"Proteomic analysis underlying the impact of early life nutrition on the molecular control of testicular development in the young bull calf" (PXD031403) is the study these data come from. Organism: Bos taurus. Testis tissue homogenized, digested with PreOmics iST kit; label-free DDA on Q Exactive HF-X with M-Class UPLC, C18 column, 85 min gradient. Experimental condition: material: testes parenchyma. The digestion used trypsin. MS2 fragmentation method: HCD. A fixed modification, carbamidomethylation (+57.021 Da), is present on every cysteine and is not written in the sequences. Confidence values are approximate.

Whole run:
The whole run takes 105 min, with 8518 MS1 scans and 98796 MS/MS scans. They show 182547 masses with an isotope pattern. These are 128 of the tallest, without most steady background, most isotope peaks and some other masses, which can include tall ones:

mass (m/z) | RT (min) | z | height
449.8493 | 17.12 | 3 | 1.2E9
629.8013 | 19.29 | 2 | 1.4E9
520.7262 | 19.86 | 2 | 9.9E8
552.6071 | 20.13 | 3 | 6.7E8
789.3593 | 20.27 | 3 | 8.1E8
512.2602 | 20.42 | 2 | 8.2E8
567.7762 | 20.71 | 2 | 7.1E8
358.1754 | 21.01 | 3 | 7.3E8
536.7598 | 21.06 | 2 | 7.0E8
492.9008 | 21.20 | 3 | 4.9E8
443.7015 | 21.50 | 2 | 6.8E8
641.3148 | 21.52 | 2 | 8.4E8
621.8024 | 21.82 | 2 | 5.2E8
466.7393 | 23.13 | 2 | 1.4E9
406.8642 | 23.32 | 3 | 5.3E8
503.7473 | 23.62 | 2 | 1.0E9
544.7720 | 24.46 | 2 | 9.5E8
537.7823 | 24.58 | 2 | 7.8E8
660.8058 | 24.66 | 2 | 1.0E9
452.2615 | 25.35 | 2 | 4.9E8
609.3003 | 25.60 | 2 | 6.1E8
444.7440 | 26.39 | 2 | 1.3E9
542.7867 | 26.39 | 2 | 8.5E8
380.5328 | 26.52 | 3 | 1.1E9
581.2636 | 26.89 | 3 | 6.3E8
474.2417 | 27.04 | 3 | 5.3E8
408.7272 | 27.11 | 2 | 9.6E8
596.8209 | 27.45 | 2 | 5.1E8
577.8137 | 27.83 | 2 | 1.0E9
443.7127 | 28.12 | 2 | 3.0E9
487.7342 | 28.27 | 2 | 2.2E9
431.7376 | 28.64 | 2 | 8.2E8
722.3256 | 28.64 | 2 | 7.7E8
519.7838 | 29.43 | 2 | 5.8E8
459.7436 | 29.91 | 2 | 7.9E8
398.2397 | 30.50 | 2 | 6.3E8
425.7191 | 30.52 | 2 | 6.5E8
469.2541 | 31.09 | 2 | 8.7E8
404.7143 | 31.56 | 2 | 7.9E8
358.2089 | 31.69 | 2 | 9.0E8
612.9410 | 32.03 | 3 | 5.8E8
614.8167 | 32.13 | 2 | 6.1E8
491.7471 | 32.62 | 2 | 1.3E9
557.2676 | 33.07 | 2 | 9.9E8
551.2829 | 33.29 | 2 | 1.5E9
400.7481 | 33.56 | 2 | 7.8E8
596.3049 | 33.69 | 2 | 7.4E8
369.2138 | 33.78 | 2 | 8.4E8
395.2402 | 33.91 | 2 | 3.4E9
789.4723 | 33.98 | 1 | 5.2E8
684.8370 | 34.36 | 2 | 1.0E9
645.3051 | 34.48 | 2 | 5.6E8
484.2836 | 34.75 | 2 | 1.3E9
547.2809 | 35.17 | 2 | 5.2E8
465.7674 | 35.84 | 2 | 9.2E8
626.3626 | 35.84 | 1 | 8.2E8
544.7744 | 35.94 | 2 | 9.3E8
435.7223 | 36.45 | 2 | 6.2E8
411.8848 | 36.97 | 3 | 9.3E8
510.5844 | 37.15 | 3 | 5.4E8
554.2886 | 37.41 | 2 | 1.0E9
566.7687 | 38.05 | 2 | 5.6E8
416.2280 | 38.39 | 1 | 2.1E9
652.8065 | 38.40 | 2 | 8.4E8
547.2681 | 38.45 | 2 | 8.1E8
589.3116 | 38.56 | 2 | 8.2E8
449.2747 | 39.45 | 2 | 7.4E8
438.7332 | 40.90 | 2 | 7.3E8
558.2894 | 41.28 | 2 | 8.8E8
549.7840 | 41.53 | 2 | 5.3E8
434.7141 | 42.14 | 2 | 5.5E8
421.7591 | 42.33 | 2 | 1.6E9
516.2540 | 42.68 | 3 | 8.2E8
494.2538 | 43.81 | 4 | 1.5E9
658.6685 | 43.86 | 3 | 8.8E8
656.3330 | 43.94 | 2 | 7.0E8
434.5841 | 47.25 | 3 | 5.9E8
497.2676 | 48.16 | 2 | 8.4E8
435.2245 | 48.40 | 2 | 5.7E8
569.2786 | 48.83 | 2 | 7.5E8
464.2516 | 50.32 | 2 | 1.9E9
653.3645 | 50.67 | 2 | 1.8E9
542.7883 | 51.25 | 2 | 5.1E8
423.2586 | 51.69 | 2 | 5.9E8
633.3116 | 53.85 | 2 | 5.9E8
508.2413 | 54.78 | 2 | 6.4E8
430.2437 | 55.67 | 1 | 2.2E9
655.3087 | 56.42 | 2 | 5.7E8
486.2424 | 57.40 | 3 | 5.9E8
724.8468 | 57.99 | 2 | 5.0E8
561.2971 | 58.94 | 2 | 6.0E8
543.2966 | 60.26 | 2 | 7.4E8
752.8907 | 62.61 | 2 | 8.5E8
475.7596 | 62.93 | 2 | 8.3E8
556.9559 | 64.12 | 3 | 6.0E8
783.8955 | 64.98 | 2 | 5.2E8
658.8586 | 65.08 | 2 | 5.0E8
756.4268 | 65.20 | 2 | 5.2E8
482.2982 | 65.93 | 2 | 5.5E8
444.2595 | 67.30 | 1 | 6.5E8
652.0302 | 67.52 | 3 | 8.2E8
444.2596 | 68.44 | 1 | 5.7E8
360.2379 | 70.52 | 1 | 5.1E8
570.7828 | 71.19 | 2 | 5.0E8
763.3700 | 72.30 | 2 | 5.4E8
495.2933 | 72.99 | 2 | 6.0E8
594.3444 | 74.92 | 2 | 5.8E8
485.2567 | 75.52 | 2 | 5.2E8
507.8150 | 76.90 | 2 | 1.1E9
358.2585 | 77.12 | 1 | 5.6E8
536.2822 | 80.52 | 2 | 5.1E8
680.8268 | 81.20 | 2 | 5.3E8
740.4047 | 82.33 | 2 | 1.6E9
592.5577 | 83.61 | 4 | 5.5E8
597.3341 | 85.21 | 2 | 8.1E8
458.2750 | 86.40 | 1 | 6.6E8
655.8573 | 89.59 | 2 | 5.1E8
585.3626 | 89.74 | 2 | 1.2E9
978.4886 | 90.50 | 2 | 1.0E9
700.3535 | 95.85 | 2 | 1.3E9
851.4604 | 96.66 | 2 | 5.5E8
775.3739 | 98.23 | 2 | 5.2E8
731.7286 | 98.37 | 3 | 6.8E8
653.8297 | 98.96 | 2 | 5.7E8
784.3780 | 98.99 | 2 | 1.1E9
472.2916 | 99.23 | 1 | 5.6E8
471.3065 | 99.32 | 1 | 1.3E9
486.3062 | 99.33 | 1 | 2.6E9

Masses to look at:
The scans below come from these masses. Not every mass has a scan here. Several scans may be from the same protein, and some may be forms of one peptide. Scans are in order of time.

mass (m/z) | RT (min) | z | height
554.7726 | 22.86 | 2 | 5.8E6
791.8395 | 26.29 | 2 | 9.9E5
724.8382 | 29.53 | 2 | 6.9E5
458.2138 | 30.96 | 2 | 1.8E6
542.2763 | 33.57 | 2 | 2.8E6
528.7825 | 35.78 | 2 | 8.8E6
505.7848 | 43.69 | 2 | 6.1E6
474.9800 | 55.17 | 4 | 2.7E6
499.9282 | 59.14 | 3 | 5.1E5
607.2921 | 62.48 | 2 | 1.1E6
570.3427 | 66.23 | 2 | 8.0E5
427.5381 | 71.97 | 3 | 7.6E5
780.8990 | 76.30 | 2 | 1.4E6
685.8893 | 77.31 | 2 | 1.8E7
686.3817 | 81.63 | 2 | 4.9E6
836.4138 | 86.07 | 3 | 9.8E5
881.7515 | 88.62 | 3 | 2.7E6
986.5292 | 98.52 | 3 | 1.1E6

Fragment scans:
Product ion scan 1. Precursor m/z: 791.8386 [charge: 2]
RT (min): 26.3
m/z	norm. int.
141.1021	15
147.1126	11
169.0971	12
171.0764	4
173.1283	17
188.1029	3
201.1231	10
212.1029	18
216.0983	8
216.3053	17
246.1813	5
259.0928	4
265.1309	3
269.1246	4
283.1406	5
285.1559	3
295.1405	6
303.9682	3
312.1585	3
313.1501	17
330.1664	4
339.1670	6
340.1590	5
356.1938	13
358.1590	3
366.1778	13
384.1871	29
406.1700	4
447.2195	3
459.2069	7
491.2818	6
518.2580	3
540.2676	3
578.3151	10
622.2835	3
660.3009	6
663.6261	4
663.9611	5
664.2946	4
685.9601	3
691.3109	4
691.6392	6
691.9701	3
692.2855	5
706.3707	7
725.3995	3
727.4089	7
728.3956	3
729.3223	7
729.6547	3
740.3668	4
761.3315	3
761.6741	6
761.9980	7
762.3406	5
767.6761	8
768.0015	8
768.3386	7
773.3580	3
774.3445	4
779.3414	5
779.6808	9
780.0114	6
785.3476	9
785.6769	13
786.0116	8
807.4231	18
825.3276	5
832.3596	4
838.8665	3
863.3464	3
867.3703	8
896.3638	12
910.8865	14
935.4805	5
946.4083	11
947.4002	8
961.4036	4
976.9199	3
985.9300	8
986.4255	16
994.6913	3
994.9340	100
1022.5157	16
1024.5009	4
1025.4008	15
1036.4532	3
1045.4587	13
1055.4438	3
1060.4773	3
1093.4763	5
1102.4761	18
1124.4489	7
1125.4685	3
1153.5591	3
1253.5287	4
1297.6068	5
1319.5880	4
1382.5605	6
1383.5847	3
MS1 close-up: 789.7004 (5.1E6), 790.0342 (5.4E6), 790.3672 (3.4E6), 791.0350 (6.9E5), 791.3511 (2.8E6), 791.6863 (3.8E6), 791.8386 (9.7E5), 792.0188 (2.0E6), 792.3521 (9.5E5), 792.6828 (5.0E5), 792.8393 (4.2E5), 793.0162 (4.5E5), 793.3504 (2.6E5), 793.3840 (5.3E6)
Proposed peptide: TVEEVEACM(+15.99)AGQDK
Certainty: fairly high, 90%
Peak identities: {"147.11": "y1", "173.13": "a2", "201.12": "b2", "312.16": "b3-H2O", "330.17": "b3", "447.22": "y4", "459.21": "b4", "518.26": "y5", "540.27": "b5-H2O", "825.33": "y7", "832.36": "y8-CH4SO", "896.36": "y8", "961.40": "y9-CH4SO", "1025.40": "y9", "1060.48": "y10-CH4SO", "1253.53": "y11", "1382.56": "y12"}

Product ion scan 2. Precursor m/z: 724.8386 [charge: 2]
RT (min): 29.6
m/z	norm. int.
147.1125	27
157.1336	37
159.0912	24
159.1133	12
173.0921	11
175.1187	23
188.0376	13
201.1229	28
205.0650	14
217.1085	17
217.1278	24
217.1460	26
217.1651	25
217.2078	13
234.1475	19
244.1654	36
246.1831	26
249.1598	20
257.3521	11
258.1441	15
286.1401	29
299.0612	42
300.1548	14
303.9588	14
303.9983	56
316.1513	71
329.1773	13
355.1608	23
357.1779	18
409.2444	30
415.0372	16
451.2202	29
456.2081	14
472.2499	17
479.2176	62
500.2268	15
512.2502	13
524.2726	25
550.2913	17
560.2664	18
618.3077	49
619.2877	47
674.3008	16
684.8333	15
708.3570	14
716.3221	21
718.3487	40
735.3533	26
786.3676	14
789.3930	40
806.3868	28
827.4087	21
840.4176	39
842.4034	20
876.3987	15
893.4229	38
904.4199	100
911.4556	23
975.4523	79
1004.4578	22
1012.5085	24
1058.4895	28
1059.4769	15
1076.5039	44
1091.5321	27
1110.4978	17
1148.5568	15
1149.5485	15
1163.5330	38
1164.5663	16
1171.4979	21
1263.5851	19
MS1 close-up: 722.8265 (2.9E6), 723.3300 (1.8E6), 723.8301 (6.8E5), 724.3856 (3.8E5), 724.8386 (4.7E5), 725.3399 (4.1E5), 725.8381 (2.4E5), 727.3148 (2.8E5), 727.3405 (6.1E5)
Proposed peptide: unknown

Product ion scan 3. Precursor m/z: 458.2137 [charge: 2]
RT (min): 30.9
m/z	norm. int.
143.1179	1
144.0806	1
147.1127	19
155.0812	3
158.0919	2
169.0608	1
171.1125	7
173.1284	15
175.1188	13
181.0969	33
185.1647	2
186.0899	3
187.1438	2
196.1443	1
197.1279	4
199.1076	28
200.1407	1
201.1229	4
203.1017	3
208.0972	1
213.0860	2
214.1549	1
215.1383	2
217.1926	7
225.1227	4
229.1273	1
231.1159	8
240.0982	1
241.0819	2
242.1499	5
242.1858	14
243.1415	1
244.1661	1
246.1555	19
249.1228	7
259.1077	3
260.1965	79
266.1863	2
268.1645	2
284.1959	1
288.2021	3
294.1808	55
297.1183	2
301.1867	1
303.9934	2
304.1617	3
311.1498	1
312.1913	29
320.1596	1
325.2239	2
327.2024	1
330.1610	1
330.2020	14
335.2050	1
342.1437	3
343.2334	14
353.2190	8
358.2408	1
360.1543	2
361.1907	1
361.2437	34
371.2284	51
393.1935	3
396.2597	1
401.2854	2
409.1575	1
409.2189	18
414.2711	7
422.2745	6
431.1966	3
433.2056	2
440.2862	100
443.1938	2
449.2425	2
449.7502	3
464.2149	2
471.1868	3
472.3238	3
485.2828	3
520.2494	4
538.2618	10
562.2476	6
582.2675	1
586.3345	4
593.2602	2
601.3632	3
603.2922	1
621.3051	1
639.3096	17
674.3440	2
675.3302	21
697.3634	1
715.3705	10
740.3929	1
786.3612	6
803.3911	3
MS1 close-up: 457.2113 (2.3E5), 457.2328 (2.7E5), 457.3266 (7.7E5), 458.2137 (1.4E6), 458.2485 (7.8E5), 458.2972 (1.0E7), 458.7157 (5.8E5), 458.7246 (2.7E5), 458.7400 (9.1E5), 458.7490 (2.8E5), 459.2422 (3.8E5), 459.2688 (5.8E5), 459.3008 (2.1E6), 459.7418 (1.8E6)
Proposed peptide: EFTEYAR
Certainty: fairly high, 90%
Peak identities: {"158.09": "y1-NH3", "175.12": "y1", "229.13": "y2-NH3", "246.16": "y2", "249.12": "a2", "259.11": "b2-H2O", "311.15": "y5-H2O++", "320.16": "y5++", "360.15": "b3-H2O", "409.22": "y3", "520.25": "y4-H2O", "538.26": "y4", "621.31": "y5-H2O", "639.31": "y5"}

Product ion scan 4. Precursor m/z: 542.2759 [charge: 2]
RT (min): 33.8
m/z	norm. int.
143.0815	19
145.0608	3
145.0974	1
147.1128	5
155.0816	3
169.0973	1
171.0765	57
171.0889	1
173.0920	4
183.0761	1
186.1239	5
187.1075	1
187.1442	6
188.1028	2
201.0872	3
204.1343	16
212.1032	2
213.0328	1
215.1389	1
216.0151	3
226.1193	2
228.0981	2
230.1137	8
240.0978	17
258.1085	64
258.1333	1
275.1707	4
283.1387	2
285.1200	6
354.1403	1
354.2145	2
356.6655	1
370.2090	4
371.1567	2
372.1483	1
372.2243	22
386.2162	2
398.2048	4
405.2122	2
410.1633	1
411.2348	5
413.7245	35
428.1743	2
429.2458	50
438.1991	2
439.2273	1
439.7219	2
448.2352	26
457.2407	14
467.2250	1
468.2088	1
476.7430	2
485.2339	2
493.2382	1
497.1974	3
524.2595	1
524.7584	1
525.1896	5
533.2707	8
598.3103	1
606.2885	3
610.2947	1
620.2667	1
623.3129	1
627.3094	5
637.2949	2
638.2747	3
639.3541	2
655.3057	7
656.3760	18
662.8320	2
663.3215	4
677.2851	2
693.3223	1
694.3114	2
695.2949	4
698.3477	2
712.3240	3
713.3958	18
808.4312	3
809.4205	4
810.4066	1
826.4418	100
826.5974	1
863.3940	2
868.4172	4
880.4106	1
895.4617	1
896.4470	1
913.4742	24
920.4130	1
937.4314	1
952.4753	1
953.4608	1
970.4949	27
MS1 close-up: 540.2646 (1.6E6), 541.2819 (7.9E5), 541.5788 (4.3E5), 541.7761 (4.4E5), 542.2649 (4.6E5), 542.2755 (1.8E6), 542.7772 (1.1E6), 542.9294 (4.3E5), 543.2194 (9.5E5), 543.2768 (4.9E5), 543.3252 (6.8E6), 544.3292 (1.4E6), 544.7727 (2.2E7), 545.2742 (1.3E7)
Proposed peptide: QPNVESGPAGK
Certainty: high, 99%
Peak identities: {"147.11": "y1", "186.12": "y2-H2O", "187.11": "y2-NH3", "204.13": "y2", "226.12": "b2", "275.17": "y3", "354.21": "y4-H2O", "372.22": "y4", "411.23": "a4", "429.25": "y5", "439.23": "b4", "533.27": "precursor-H2O++", "627.31": "y7-H2O", "637.29": "b6-H2O", "638.27": "b6-NH3", "655.31": "b6", "694.31": "b7-H2O", "695.29": "b7-NH3", "712.32": "b7", "863.39": "b9-NH3", "880.41": "b9", "920.41": "b10-NH3", "937.43": "b10"}

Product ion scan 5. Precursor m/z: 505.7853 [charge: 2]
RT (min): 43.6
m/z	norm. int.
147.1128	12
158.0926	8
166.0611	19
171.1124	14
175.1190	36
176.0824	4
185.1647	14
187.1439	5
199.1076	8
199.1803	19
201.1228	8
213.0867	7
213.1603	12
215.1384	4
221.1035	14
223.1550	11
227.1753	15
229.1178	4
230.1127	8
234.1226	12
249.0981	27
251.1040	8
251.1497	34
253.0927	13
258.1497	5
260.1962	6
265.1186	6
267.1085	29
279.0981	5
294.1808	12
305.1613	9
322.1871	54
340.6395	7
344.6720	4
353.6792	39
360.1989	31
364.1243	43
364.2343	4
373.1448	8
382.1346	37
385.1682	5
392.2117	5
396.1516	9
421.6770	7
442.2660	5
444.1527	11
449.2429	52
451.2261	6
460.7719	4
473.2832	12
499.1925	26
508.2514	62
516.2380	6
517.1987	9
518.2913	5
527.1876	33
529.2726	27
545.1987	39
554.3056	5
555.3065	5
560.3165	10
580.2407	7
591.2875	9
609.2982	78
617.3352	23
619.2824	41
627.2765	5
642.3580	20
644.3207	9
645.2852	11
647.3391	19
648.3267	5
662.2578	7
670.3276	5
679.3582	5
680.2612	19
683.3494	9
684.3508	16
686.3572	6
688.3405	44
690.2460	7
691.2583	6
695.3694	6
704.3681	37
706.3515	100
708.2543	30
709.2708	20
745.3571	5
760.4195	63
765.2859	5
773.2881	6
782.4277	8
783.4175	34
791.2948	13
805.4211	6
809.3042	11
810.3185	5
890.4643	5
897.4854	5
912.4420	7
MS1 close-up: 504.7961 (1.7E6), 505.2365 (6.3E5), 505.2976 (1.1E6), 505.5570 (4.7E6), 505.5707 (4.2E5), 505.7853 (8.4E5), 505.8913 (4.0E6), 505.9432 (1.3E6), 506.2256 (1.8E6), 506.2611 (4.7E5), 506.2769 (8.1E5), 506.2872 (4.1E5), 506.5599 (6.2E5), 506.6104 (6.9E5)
Proposed peptide: IHLEELTR
Certainty: fairly high, 90%
Peak identities: {"158.09": "y1-NH3", "175.12": "y1", "223.16": "a2", "251.15": "b2", "364.23": "b3", "449.24": "y7++", "518.29": "y4", "647.34": "y5", "760.42": "y6", "897.49": "y7"}
Probably co-isolated: EHDYYTPTGEFR, 3+, precursor 505.56. Ions: b2 267.11, y2 322.19, b3 382.13, y4 508.25, b4 545.20, y5 609.30, y6 706.35, b6 809.30

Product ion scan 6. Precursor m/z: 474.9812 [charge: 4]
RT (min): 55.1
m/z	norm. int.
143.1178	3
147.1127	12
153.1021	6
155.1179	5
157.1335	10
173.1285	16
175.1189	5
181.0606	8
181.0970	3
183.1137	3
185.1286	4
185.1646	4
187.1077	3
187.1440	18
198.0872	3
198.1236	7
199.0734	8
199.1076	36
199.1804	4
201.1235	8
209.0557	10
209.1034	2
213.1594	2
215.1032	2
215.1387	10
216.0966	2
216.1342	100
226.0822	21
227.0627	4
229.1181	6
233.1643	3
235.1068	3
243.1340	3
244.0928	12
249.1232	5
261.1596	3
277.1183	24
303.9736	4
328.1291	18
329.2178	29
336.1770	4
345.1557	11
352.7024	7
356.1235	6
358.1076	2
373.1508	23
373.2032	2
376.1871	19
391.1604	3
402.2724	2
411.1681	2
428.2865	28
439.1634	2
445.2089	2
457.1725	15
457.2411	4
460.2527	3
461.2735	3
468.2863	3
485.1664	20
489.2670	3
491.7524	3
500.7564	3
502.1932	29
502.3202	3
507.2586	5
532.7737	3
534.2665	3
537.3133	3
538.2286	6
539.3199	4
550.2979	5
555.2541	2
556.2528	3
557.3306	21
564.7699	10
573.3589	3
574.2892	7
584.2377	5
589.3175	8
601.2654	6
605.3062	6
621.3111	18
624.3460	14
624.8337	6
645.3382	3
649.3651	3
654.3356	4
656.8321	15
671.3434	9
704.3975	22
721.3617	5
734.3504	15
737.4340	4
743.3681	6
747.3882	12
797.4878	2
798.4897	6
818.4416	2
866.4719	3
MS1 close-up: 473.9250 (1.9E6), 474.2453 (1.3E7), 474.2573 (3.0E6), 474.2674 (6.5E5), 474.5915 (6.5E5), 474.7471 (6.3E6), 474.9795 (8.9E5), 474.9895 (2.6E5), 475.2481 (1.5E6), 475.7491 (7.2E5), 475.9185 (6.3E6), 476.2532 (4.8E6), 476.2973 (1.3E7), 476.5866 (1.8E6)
Proposed peptide: unassigned

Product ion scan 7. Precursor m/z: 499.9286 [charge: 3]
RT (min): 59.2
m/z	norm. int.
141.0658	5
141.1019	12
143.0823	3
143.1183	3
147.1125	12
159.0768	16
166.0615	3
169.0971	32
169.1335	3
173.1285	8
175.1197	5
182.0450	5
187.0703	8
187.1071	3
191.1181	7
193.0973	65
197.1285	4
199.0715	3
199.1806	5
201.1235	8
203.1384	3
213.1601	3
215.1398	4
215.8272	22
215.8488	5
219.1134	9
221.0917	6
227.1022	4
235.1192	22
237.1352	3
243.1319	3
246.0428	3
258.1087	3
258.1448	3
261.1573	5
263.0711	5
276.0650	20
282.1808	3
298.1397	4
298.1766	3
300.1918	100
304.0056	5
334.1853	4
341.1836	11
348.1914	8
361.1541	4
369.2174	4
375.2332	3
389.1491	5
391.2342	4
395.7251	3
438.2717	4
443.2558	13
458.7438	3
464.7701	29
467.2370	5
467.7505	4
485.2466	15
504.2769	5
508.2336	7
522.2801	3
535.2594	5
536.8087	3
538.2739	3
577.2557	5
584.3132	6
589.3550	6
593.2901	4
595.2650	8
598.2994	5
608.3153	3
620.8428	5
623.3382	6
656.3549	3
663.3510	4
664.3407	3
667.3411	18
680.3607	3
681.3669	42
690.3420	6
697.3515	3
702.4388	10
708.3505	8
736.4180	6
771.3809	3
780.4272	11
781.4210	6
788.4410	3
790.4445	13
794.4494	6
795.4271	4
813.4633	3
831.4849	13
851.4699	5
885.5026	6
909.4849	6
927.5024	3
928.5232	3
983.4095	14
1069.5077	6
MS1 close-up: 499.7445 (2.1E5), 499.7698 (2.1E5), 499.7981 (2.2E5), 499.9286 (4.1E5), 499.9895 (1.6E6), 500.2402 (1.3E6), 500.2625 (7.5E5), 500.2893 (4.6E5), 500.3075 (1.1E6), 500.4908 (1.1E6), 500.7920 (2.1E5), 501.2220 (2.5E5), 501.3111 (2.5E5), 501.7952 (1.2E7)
Proposed peptide: DAADVVHPSFLAQK
Certainty: fairly high, 90%
Peak identities: {"147.11": "y1", "159.08": "a2", "187.07": "b2", "258.11": "b3", "258.14": "y2-NH3", "395.73": "y7++", "620.84": "y11++", "656.35": "y12++", "790.44": "y7", "909.48": "y8-H2O", "927.50": "y8"}
Probably co-isolated: FAIYETVR, 2+, precursor 499.77. Ions: y1 175.12, b2 219.11, y3 375.23, y4 504.28, y5 667.34, y6 780.43

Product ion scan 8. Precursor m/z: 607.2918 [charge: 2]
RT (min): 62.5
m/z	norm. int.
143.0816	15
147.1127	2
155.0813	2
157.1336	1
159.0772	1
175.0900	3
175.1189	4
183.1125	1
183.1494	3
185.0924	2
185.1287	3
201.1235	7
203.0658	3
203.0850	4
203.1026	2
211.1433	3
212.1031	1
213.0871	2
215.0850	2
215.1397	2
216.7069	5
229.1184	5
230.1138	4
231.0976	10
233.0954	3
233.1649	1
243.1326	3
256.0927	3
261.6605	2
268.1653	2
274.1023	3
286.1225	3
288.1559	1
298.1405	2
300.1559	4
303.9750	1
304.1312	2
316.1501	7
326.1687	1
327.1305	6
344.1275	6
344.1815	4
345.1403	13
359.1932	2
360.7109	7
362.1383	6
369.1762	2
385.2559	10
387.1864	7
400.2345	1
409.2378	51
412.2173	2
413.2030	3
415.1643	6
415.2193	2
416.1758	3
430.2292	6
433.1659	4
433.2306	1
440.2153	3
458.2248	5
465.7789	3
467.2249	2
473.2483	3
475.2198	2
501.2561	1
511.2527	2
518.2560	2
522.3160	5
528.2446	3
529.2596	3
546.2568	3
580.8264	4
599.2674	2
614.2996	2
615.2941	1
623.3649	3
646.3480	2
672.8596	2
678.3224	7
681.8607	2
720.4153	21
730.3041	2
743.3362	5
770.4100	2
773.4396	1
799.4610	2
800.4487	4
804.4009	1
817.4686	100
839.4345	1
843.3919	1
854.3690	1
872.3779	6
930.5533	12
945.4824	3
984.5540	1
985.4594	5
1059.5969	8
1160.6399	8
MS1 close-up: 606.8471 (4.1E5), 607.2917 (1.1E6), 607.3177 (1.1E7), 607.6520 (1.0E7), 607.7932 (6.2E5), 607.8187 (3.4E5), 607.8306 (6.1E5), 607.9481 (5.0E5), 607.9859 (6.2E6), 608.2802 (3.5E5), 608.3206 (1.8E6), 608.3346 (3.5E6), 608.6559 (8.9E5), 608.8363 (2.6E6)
Proposed peptide: EVLEEFYER
Certainty: fairly high, 90%
Peak identities: {"175.12": "y1", "201.12": "a2", "229.12": "b2", "467.22": "y3", "614.30": "y4", "743.34": "y5", "854.37": "y6-H2O", "872.38": "y6", "985.46": "y7"}
Probably co-isolated: AASDIAMTELPPTHPIR, 3+, precursor 607.32. Ions: b2 143.08, b3 230.11, b4 345.14, y3 385.26, b5 458.22, y4 522.32, b6 529.26, y5 623.36, y6 720.42, y7 817.47, y8 930.55, y9 1059.60, y10 1160.64

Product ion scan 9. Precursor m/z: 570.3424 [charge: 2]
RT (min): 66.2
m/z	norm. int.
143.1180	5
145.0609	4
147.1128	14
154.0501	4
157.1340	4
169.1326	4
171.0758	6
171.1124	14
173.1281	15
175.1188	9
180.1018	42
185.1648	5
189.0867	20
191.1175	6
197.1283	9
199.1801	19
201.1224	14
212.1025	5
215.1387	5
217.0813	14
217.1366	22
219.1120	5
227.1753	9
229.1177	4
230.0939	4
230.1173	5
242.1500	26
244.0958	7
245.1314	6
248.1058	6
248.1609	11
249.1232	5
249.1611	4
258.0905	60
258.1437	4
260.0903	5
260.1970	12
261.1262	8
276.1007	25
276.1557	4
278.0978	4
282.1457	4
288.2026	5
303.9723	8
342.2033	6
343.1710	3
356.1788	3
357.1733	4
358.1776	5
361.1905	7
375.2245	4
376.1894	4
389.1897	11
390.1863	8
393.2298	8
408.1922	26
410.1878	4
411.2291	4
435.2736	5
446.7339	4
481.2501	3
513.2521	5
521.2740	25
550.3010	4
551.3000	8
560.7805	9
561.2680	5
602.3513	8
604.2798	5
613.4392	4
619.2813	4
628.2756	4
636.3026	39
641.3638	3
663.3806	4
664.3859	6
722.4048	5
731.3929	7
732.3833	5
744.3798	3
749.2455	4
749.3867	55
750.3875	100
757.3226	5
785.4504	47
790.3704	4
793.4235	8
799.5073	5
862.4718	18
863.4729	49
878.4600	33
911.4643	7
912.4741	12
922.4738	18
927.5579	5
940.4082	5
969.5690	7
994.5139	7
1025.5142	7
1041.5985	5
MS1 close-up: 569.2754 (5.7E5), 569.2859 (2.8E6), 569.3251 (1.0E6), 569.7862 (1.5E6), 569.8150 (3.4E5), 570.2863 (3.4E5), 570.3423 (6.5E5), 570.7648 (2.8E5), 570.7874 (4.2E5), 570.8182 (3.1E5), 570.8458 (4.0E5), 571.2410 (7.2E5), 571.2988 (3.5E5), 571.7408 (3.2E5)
Proposed peptide: VAALPVEVSVR
Certainty: fairly high, 90%
Peak identities: {"143.12": "a2", "171.11": "b2", "175.12": "y1", "242.15": "b3", "393.23": "y7++", "785.45": "y7", "969.57": "y9"}
Probably co-isolated: GSMILDICTK, 2+, precursor 569.28. Ions: b2 145.06, y1 147.11, y2 248.16, b3 276.10, y3 408.19, y4 521.27, y5 636.30, y6 749.39, y7 862.47

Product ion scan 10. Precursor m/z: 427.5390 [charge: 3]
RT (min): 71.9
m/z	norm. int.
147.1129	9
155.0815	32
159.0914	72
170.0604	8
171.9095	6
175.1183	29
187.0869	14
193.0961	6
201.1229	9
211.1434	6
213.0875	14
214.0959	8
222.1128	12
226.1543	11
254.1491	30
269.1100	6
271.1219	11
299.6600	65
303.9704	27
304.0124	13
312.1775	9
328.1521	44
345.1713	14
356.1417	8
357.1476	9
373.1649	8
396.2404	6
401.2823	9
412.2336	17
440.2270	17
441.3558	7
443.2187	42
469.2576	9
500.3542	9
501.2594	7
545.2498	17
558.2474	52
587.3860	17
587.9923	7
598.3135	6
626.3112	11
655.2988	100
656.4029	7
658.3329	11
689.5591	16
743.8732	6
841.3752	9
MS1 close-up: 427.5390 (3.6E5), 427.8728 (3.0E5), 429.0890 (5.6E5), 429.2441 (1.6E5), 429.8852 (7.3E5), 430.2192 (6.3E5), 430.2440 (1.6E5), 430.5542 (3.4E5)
Proposed peptide: PGVWWPDMHR
Certainty: high, 99%
Peak identities: {"155.08": "b2", "159.09": "Imm-W", "175.12": "y1", "213.09": "internal PD", "222.11": "y3++", "226.15": "a3", "254.15": "b3", "312.18": "y2", "328.15": "y5++", "345.17": "internal WW-CO", "373.16": "internal WW", "412.23": "a4", "440.23": "b4", "443.22": "y3", "558.25": "y4", "598.31": "a5", "626.31": "b5", "655.30": "y5", "841.38": "y6"}

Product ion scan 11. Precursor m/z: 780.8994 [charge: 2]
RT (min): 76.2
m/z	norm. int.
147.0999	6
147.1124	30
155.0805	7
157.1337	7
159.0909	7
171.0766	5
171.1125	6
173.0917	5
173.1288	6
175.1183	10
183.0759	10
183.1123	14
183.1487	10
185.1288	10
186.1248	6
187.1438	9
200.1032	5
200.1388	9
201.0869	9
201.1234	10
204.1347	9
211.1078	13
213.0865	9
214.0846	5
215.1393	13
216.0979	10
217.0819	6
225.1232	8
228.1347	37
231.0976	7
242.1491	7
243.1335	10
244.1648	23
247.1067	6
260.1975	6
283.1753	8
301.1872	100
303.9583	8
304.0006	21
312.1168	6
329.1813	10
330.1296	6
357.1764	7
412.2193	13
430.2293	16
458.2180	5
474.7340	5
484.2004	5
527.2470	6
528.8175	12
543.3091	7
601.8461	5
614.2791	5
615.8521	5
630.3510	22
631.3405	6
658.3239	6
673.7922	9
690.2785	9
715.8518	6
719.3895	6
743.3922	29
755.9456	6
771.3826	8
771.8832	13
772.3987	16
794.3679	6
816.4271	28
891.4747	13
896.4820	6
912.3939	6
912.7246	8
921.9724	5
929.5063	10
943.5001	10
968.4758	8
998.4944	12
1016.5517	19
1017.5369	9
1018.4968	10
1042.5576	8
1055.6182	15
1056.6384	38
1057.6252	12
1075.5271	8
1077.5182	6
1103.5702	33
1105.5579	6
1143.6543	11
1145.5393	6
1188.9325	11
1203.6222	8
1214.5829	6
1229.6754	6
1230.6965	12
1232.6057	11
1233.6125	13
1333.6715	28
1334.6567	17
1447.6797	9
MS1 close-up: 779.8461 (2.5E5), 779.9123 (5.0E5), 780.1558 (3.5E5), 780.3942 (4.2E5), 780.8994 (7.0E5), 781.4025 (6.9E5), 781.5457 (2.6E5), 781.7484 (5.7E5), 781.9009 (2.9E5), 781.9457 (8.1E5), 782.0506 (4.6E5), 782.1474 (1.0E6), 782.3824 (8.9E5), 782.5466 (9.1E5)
Proposed peptide: INTESSLWSLEPGK
Certainty: high, 99%
Peak identities: {"147.11": "y1", "155.08": "internal PG", "159.09": "Imm-W", "173.13": "internal SL-CO", "183.11": "internal SL-H2O", "186.12": "y2-H2O", "200.14": "a2", "201.12": "internal SL", "204.13": "y2", "211.11": "b2-NH3", "213.09": "internal TE-H2O", "215.14": "internal LE-CO", "216.10": "internal NT", "217.08": "internal ES", "225.12": "internal LE-H2O", "228.13": "b2", "231.10": "internal TE", "243.13": "internal LE", "283.18": "y3-H2O", "301.19": "y3", "329.18": "b3", "412.22": "y4-H2O", "430.23": "y4", "458.22": "b4", "527.25": "b5-H2O", "543.31": "y5", "614.28": "b6-H2O", "630.35": "y6", "658.32": "y12-H2O++", "715.85": "y13-NH3++", "771.88": "precursor-H2O++", "772.40": "precursor-NH3++", "816.43": "y7", "929.51": "y8", "1016.55": "y9", "1018.50": "b9", "1103.57": "y10", "1214.58": "y11-H2O", "1232.61": "y11", "1233.61": "y11 13C", "1333.67": "y12", "1447.68": "y13"}

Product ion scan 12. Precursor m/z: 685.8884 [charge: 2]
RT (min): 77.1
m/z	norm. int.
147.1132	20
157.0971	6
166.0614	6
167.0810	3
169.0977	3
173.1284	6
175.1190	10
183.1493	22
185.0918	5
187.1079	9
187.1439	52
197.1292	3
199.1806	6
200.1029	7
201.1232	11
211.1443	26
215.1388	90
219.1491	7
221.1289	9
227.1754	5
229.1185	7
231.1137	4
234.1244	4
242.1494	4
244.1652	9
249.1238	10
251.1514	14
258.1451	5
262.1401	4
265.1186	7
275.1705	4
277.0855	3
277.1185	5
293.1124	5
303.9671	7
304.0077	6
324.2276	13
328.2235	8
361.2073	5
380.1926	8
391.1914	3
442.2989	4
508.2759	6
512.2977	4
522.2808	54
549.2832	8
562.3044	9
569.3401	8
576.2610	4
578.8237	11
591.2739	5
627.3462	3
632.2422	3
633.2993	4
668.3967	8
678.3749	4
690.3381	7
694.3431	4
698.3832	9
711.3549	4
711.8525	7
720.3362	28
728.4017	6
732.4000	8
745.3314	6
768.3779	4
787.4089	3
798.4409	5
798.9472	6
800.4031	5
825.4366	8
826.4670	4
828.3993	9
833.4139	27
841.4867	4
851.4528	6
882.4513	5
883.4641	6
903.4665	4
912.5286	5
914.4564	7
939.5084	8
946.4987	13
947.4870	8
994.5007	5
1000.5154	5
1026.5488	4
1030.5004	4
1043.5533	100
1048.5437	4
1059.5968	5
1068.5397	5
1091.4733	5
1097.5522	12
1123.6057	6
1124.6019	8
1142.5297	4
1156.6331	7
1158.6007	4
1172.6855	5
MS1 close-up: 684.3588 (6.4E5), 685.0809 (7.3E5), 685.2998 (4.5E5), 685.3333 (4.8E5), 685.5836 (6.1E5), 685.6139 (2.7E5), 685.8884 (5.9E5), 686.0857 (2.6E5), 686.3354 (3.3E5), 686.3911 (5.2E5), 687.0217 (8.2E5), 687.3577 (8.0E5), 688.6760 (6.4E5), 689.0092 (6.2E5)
Proposed peptide: TIIPLISQCTPK
Certainty: high, 99%
Peak identities: {"147.11": "y1", "173.13": "internal IS-CO", "183.15": "internal IP-CO", "187.14": "a2", "197.13": "b2-H2O", "199.18": "internal II-CO", "201.12": "internal IS", "211.14": "internal IP", "215.14": "b2", "227.18": "internal II", "244.17": "y2", "324.23": "internal IIP", "328.22": "b3", "522.28": "y9++", "578.82": "y10++", "633.30": "y5", "720.34": "y6", "833.41": "y7", "946.50": "y8", "1026.55": "b9", "1043.55": "y9", "1156.63": "y10"}

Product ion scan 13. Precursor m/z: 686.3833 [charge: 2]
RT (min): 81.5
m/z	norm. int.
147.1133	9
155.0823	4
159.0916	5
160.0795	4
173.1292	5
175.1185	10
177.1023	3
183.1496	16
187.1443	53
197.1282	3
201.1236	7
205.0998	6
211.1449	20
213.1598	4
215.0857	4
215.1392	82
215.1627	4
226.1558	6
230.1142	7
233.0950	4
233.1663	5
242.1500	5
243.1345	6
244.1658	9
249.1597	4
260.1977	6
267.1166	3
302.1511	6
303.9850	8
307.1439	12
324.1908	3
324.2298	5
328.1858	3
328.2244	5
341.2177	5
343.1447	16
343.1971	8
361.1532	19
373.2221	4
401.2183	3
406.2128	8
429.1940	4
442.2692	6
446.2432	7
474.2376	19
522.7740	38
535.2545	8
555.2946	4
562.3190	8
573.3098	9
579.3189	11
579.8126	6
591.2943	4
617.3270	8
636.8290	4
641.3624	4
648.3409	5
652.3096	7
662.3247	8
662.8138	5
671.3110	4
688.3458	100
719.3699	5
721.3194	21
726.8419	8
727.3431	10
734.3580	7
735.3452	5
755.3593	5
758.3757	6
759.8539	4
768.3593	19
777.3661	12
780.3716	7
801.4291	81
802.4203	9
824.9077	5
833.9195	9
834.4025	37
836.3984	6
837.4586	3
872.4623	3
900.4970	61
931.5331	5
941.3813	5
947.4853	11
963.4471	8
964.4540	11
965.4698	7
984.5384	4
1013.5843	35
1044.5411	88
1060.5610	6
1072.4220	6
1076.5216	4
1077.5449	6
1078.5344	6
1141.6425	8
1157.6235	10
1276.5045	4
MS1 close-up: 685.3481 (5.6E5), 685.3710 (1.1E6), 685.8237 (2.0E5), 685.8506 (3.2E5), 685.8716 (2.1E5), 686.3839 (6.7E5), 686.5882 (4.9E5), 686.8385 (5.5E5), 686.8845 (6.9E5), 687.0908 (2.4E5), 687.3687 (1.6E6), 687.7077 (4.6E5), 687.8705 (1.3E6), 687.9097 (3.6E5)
Relative to scan 12, this peptide measures about 0.99 Da heavier. Recurring here: scan 12's b2, b3, y1 and y2. Moved by the same mass, divided by the ion's charge: scan 12's y6 to 721.32, y7 to 834.40, y8 to 947.49, y9 to 1044.54, y9++ to 522.77.
Proposed peptide: TIIPLISQ(+0.98)CTPK
Certainty: fairly high, 95%
Peak identities: {"147.11": "y1", "187.14": "a2", "197.13": "b2-H2O", "215.14": "b2", "226.16": "y2-H2O", "244.17": "y2", "324.23": "internal IIP", "328.19": "y3-NH3", "328.22": "b3", "522.77": "y9++", "579.32": "y10++", "721.32": "y6", "834.40": "y7", "947.49": "y8", "1044.54": "y9", "1157.62": "y10"}

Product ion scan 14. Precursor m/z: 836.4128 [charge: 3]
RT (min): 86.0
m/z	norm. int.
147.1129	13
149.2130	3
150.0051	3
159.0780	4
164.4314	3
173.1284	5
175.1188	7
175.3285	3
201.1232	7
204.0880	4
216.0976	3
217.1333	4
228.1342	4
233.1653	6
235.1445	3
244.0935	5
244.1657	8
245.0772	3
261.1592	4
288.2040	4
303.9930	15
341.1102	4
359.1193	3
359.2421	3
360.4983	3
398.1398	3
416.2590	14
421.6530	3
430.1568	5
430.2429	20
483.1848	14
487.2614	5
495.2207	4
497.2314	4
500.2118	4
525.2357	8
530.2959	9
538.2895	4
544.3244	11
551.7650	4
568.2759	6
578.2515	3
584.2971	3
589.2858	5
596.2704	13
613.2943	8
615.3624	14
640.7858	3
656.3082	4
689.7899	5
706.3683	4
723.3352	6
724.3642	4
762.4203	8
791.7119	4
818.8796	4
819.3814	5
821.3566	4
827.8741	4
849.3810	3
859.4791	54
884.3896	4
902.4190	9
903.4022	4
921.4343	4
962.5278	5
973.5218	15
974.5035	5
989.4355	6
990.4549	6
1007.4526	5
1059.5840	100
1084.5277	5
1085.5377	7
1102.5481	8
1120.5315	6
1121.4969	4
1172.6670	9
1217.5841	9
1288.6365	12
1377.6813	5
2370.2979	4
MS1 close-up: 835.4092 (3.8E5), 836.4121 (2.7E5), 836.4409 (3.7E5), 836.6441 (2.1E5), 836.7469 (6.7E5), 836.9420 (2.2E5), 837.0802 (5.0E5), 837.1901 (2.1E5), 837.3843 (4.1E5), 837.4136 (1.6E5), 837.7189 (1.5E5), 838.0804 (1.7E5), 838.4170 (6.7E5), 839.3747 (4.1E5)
Proposed peptide: VSNGAGTM(+15.99)SVSLVADENPFAQGALR
Certainty: high, 99%
Peak identities: {"175.12": "y1", "288.20": "y2", "341.11": "internal DEN-H2O", "359.12": "internal DEN", "359.24": "y3", "416.26": "y4", "430.16": "internal ADEN", "430.24": "y8++", "487.26": "y9++", "544.32": "y5", "615.36": "y6", "762.42": "y7", "821.36": "b9", "859.48": "y8", "902.42": "b10-H2O", "903.40": "b10-NH3", "973.52": "y9", "989.44": "b11-H2O", "1007.45": "b11", "1085.54": "y10-NH3", "1102.55": "y10", "1120.53": "b12", "1217.58": "y11", "1288.64": "y12"}

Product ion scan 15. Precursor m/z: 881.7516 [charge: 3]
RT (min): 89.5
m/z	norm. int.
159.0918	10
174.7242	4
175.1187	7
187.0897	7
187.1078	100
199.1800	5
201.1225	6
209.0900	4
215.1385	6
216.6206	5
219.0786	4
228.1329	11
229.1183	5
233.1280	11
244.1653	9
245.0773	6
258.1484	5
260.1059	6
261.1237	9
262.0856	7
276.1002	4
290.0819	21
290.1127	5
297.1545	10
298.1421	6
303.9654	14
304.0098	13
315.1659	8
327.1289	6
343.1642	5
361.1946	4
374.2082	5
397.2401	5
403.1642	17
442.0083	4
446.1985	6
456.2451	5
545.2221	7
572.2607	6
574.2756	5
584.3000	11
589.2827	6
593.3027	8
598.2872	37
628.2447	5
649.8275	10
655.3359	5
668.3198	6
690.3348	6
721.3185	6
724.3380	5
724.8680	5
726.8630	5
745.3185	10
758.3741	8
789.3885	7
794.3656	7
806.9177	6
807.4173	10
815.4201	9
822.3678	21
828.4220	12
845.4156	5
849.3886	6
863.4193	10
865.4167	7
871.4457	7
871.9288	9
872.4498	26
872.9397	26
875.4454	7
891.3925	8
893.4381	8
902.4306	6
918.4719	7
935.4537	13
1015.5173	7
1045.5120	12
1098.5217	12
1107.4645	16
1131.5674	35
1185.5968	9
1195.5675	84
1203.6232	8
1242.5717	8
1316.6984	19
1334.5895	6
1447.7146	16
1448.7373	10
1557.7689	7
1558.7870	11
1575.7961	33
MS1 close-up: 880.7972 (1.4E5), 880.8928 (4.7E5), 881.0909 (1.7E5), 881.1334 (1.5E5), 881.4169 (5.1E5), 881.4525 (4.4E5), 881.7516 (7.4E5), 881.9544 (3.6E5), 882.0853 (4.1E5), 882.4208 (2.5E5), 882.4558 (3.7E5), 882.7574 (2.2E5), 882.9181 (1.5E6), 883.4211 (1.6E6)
Proposed peptide: no confident match
Seems to contain ions of: CELSSSVQTDINLPYLTM(+15.99)DASGPK, 3+, precursor 881.42. Ions: y2 244.17, b2 290.08, b3 403.16, y7 721.32, y8 822.37, b8 891.39, y9 935.45, b10 1107.46, y11 1195.57, b12 1334.59

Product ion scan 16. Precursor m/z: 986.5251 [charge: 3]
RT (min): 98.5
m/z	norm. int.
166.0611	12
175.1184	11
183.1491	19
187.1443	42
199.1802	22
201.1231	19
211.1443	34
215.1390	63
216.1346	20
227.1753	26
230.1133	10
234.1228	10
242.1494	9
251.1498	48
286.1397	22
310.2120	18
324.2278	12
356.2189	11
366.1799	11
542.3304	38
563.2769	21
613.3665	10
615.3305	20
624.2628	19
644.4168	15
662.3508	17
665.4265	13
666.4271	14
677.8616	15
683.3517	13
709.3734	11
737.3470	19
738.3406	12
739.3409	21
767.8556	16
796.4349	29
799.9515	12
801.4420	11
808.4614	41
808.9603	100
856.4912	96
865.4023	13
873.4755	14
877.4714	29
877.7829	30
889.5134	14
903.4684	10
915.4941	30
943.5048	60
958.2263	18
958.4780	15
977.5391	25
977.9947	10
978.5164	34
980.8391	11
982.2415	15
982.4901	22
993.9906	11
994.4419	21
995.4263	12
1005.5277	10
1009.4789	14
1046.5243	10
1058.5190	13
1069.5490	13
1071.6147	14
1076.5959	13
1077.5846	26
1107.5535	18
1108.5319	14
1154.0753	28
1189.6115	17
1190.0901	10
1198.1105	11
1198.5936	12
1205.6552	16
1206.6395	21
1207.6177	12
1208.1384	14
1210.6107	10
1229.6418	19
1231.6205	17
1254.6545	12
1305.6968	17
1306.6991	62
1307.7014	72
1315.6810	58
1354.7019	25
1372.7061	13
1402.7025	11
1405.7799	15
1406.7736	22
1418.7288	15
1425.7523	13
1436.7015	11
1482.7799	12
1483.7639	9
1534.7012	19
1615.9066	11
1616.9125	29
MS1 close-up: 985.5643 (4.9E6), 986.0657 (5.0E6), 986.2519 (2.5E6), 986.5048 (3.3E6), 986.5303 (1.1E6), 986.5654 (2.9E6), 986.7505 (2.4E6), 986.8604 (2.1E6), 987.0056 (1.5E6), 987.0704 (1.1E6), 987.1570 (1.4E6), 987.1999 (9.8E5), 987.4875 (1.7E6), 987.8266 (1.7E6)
Proposed peptide: TIIPLISQ(+0.98)CTPKVEFPQDQLTTLTGR
Certainty: low, 60%
Peak identities: {"175.12": "y1", "187.14": "a2", "215.14": "b2", "310.21": "b3-H2O", "324.23": "internal IIP", "615.33": "y11++", "889.51": "y8", "915.49": "y16++", "1154.08": "y20++", "1210.61": "y21++", "1229.64": "y11", "1315.68": "y23++", "1354.70": "b24-H2O++"}

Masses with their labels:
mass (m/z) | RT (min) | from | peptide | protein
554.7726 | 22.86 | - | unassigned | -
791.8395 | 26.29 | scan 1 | TVEEVEACM(+15.99)AGQDK | PEPD
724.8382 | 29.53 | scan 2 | unassigned | -
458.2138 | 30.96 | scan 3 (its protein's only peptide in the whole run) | EFTEYAR | MRPL45 (rests on one peptide)
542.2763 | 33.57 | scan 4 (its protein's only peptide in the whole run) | QPNVESGPAGK | PALM3 (rests on one peptide)
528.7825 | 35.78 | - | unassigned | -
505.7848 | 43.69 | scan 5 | IHLEELTR | PEPD
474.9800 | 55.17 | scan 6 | unassigned | -
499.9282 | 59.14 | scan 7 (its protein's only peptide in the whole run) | DAADVVHPSFLAQK | HAUS2 (rests on one peptide)
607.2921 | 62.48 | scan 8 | EVLEEFYER | DPH5
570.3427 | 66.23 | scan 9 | VAALPVEVSVR | PRR14L
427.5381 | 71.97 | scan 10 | PGVWWPDMHR | PEPD
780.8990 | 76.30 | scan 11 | INTESSLWSLEPGK | NUDCD3
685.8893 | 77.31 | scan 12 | TIIPLISQCTPK | MDH2
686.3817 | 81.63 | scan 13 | TIIPLISQ(+0.98)CTPK | MDH2
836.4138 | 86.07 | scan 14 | VSNGAGTM(+15.99)SVSLVADENPFAQGALR | GSN
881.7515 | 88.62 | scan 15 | unassigned | -
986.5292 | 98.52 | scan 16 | TIIPLISQ(+0.98)CTPKVEFPQDQLTTLTGR (uncertain) | MDH2, if the peptide is right

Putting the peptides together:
- Scans 1, 5 and 10: 3 peptides of Xaa-Pro dipeptidase (PEPD, A0AAA9U062). These scans cover residues 368-377, 382-389 and 517-530 of its 539 residues.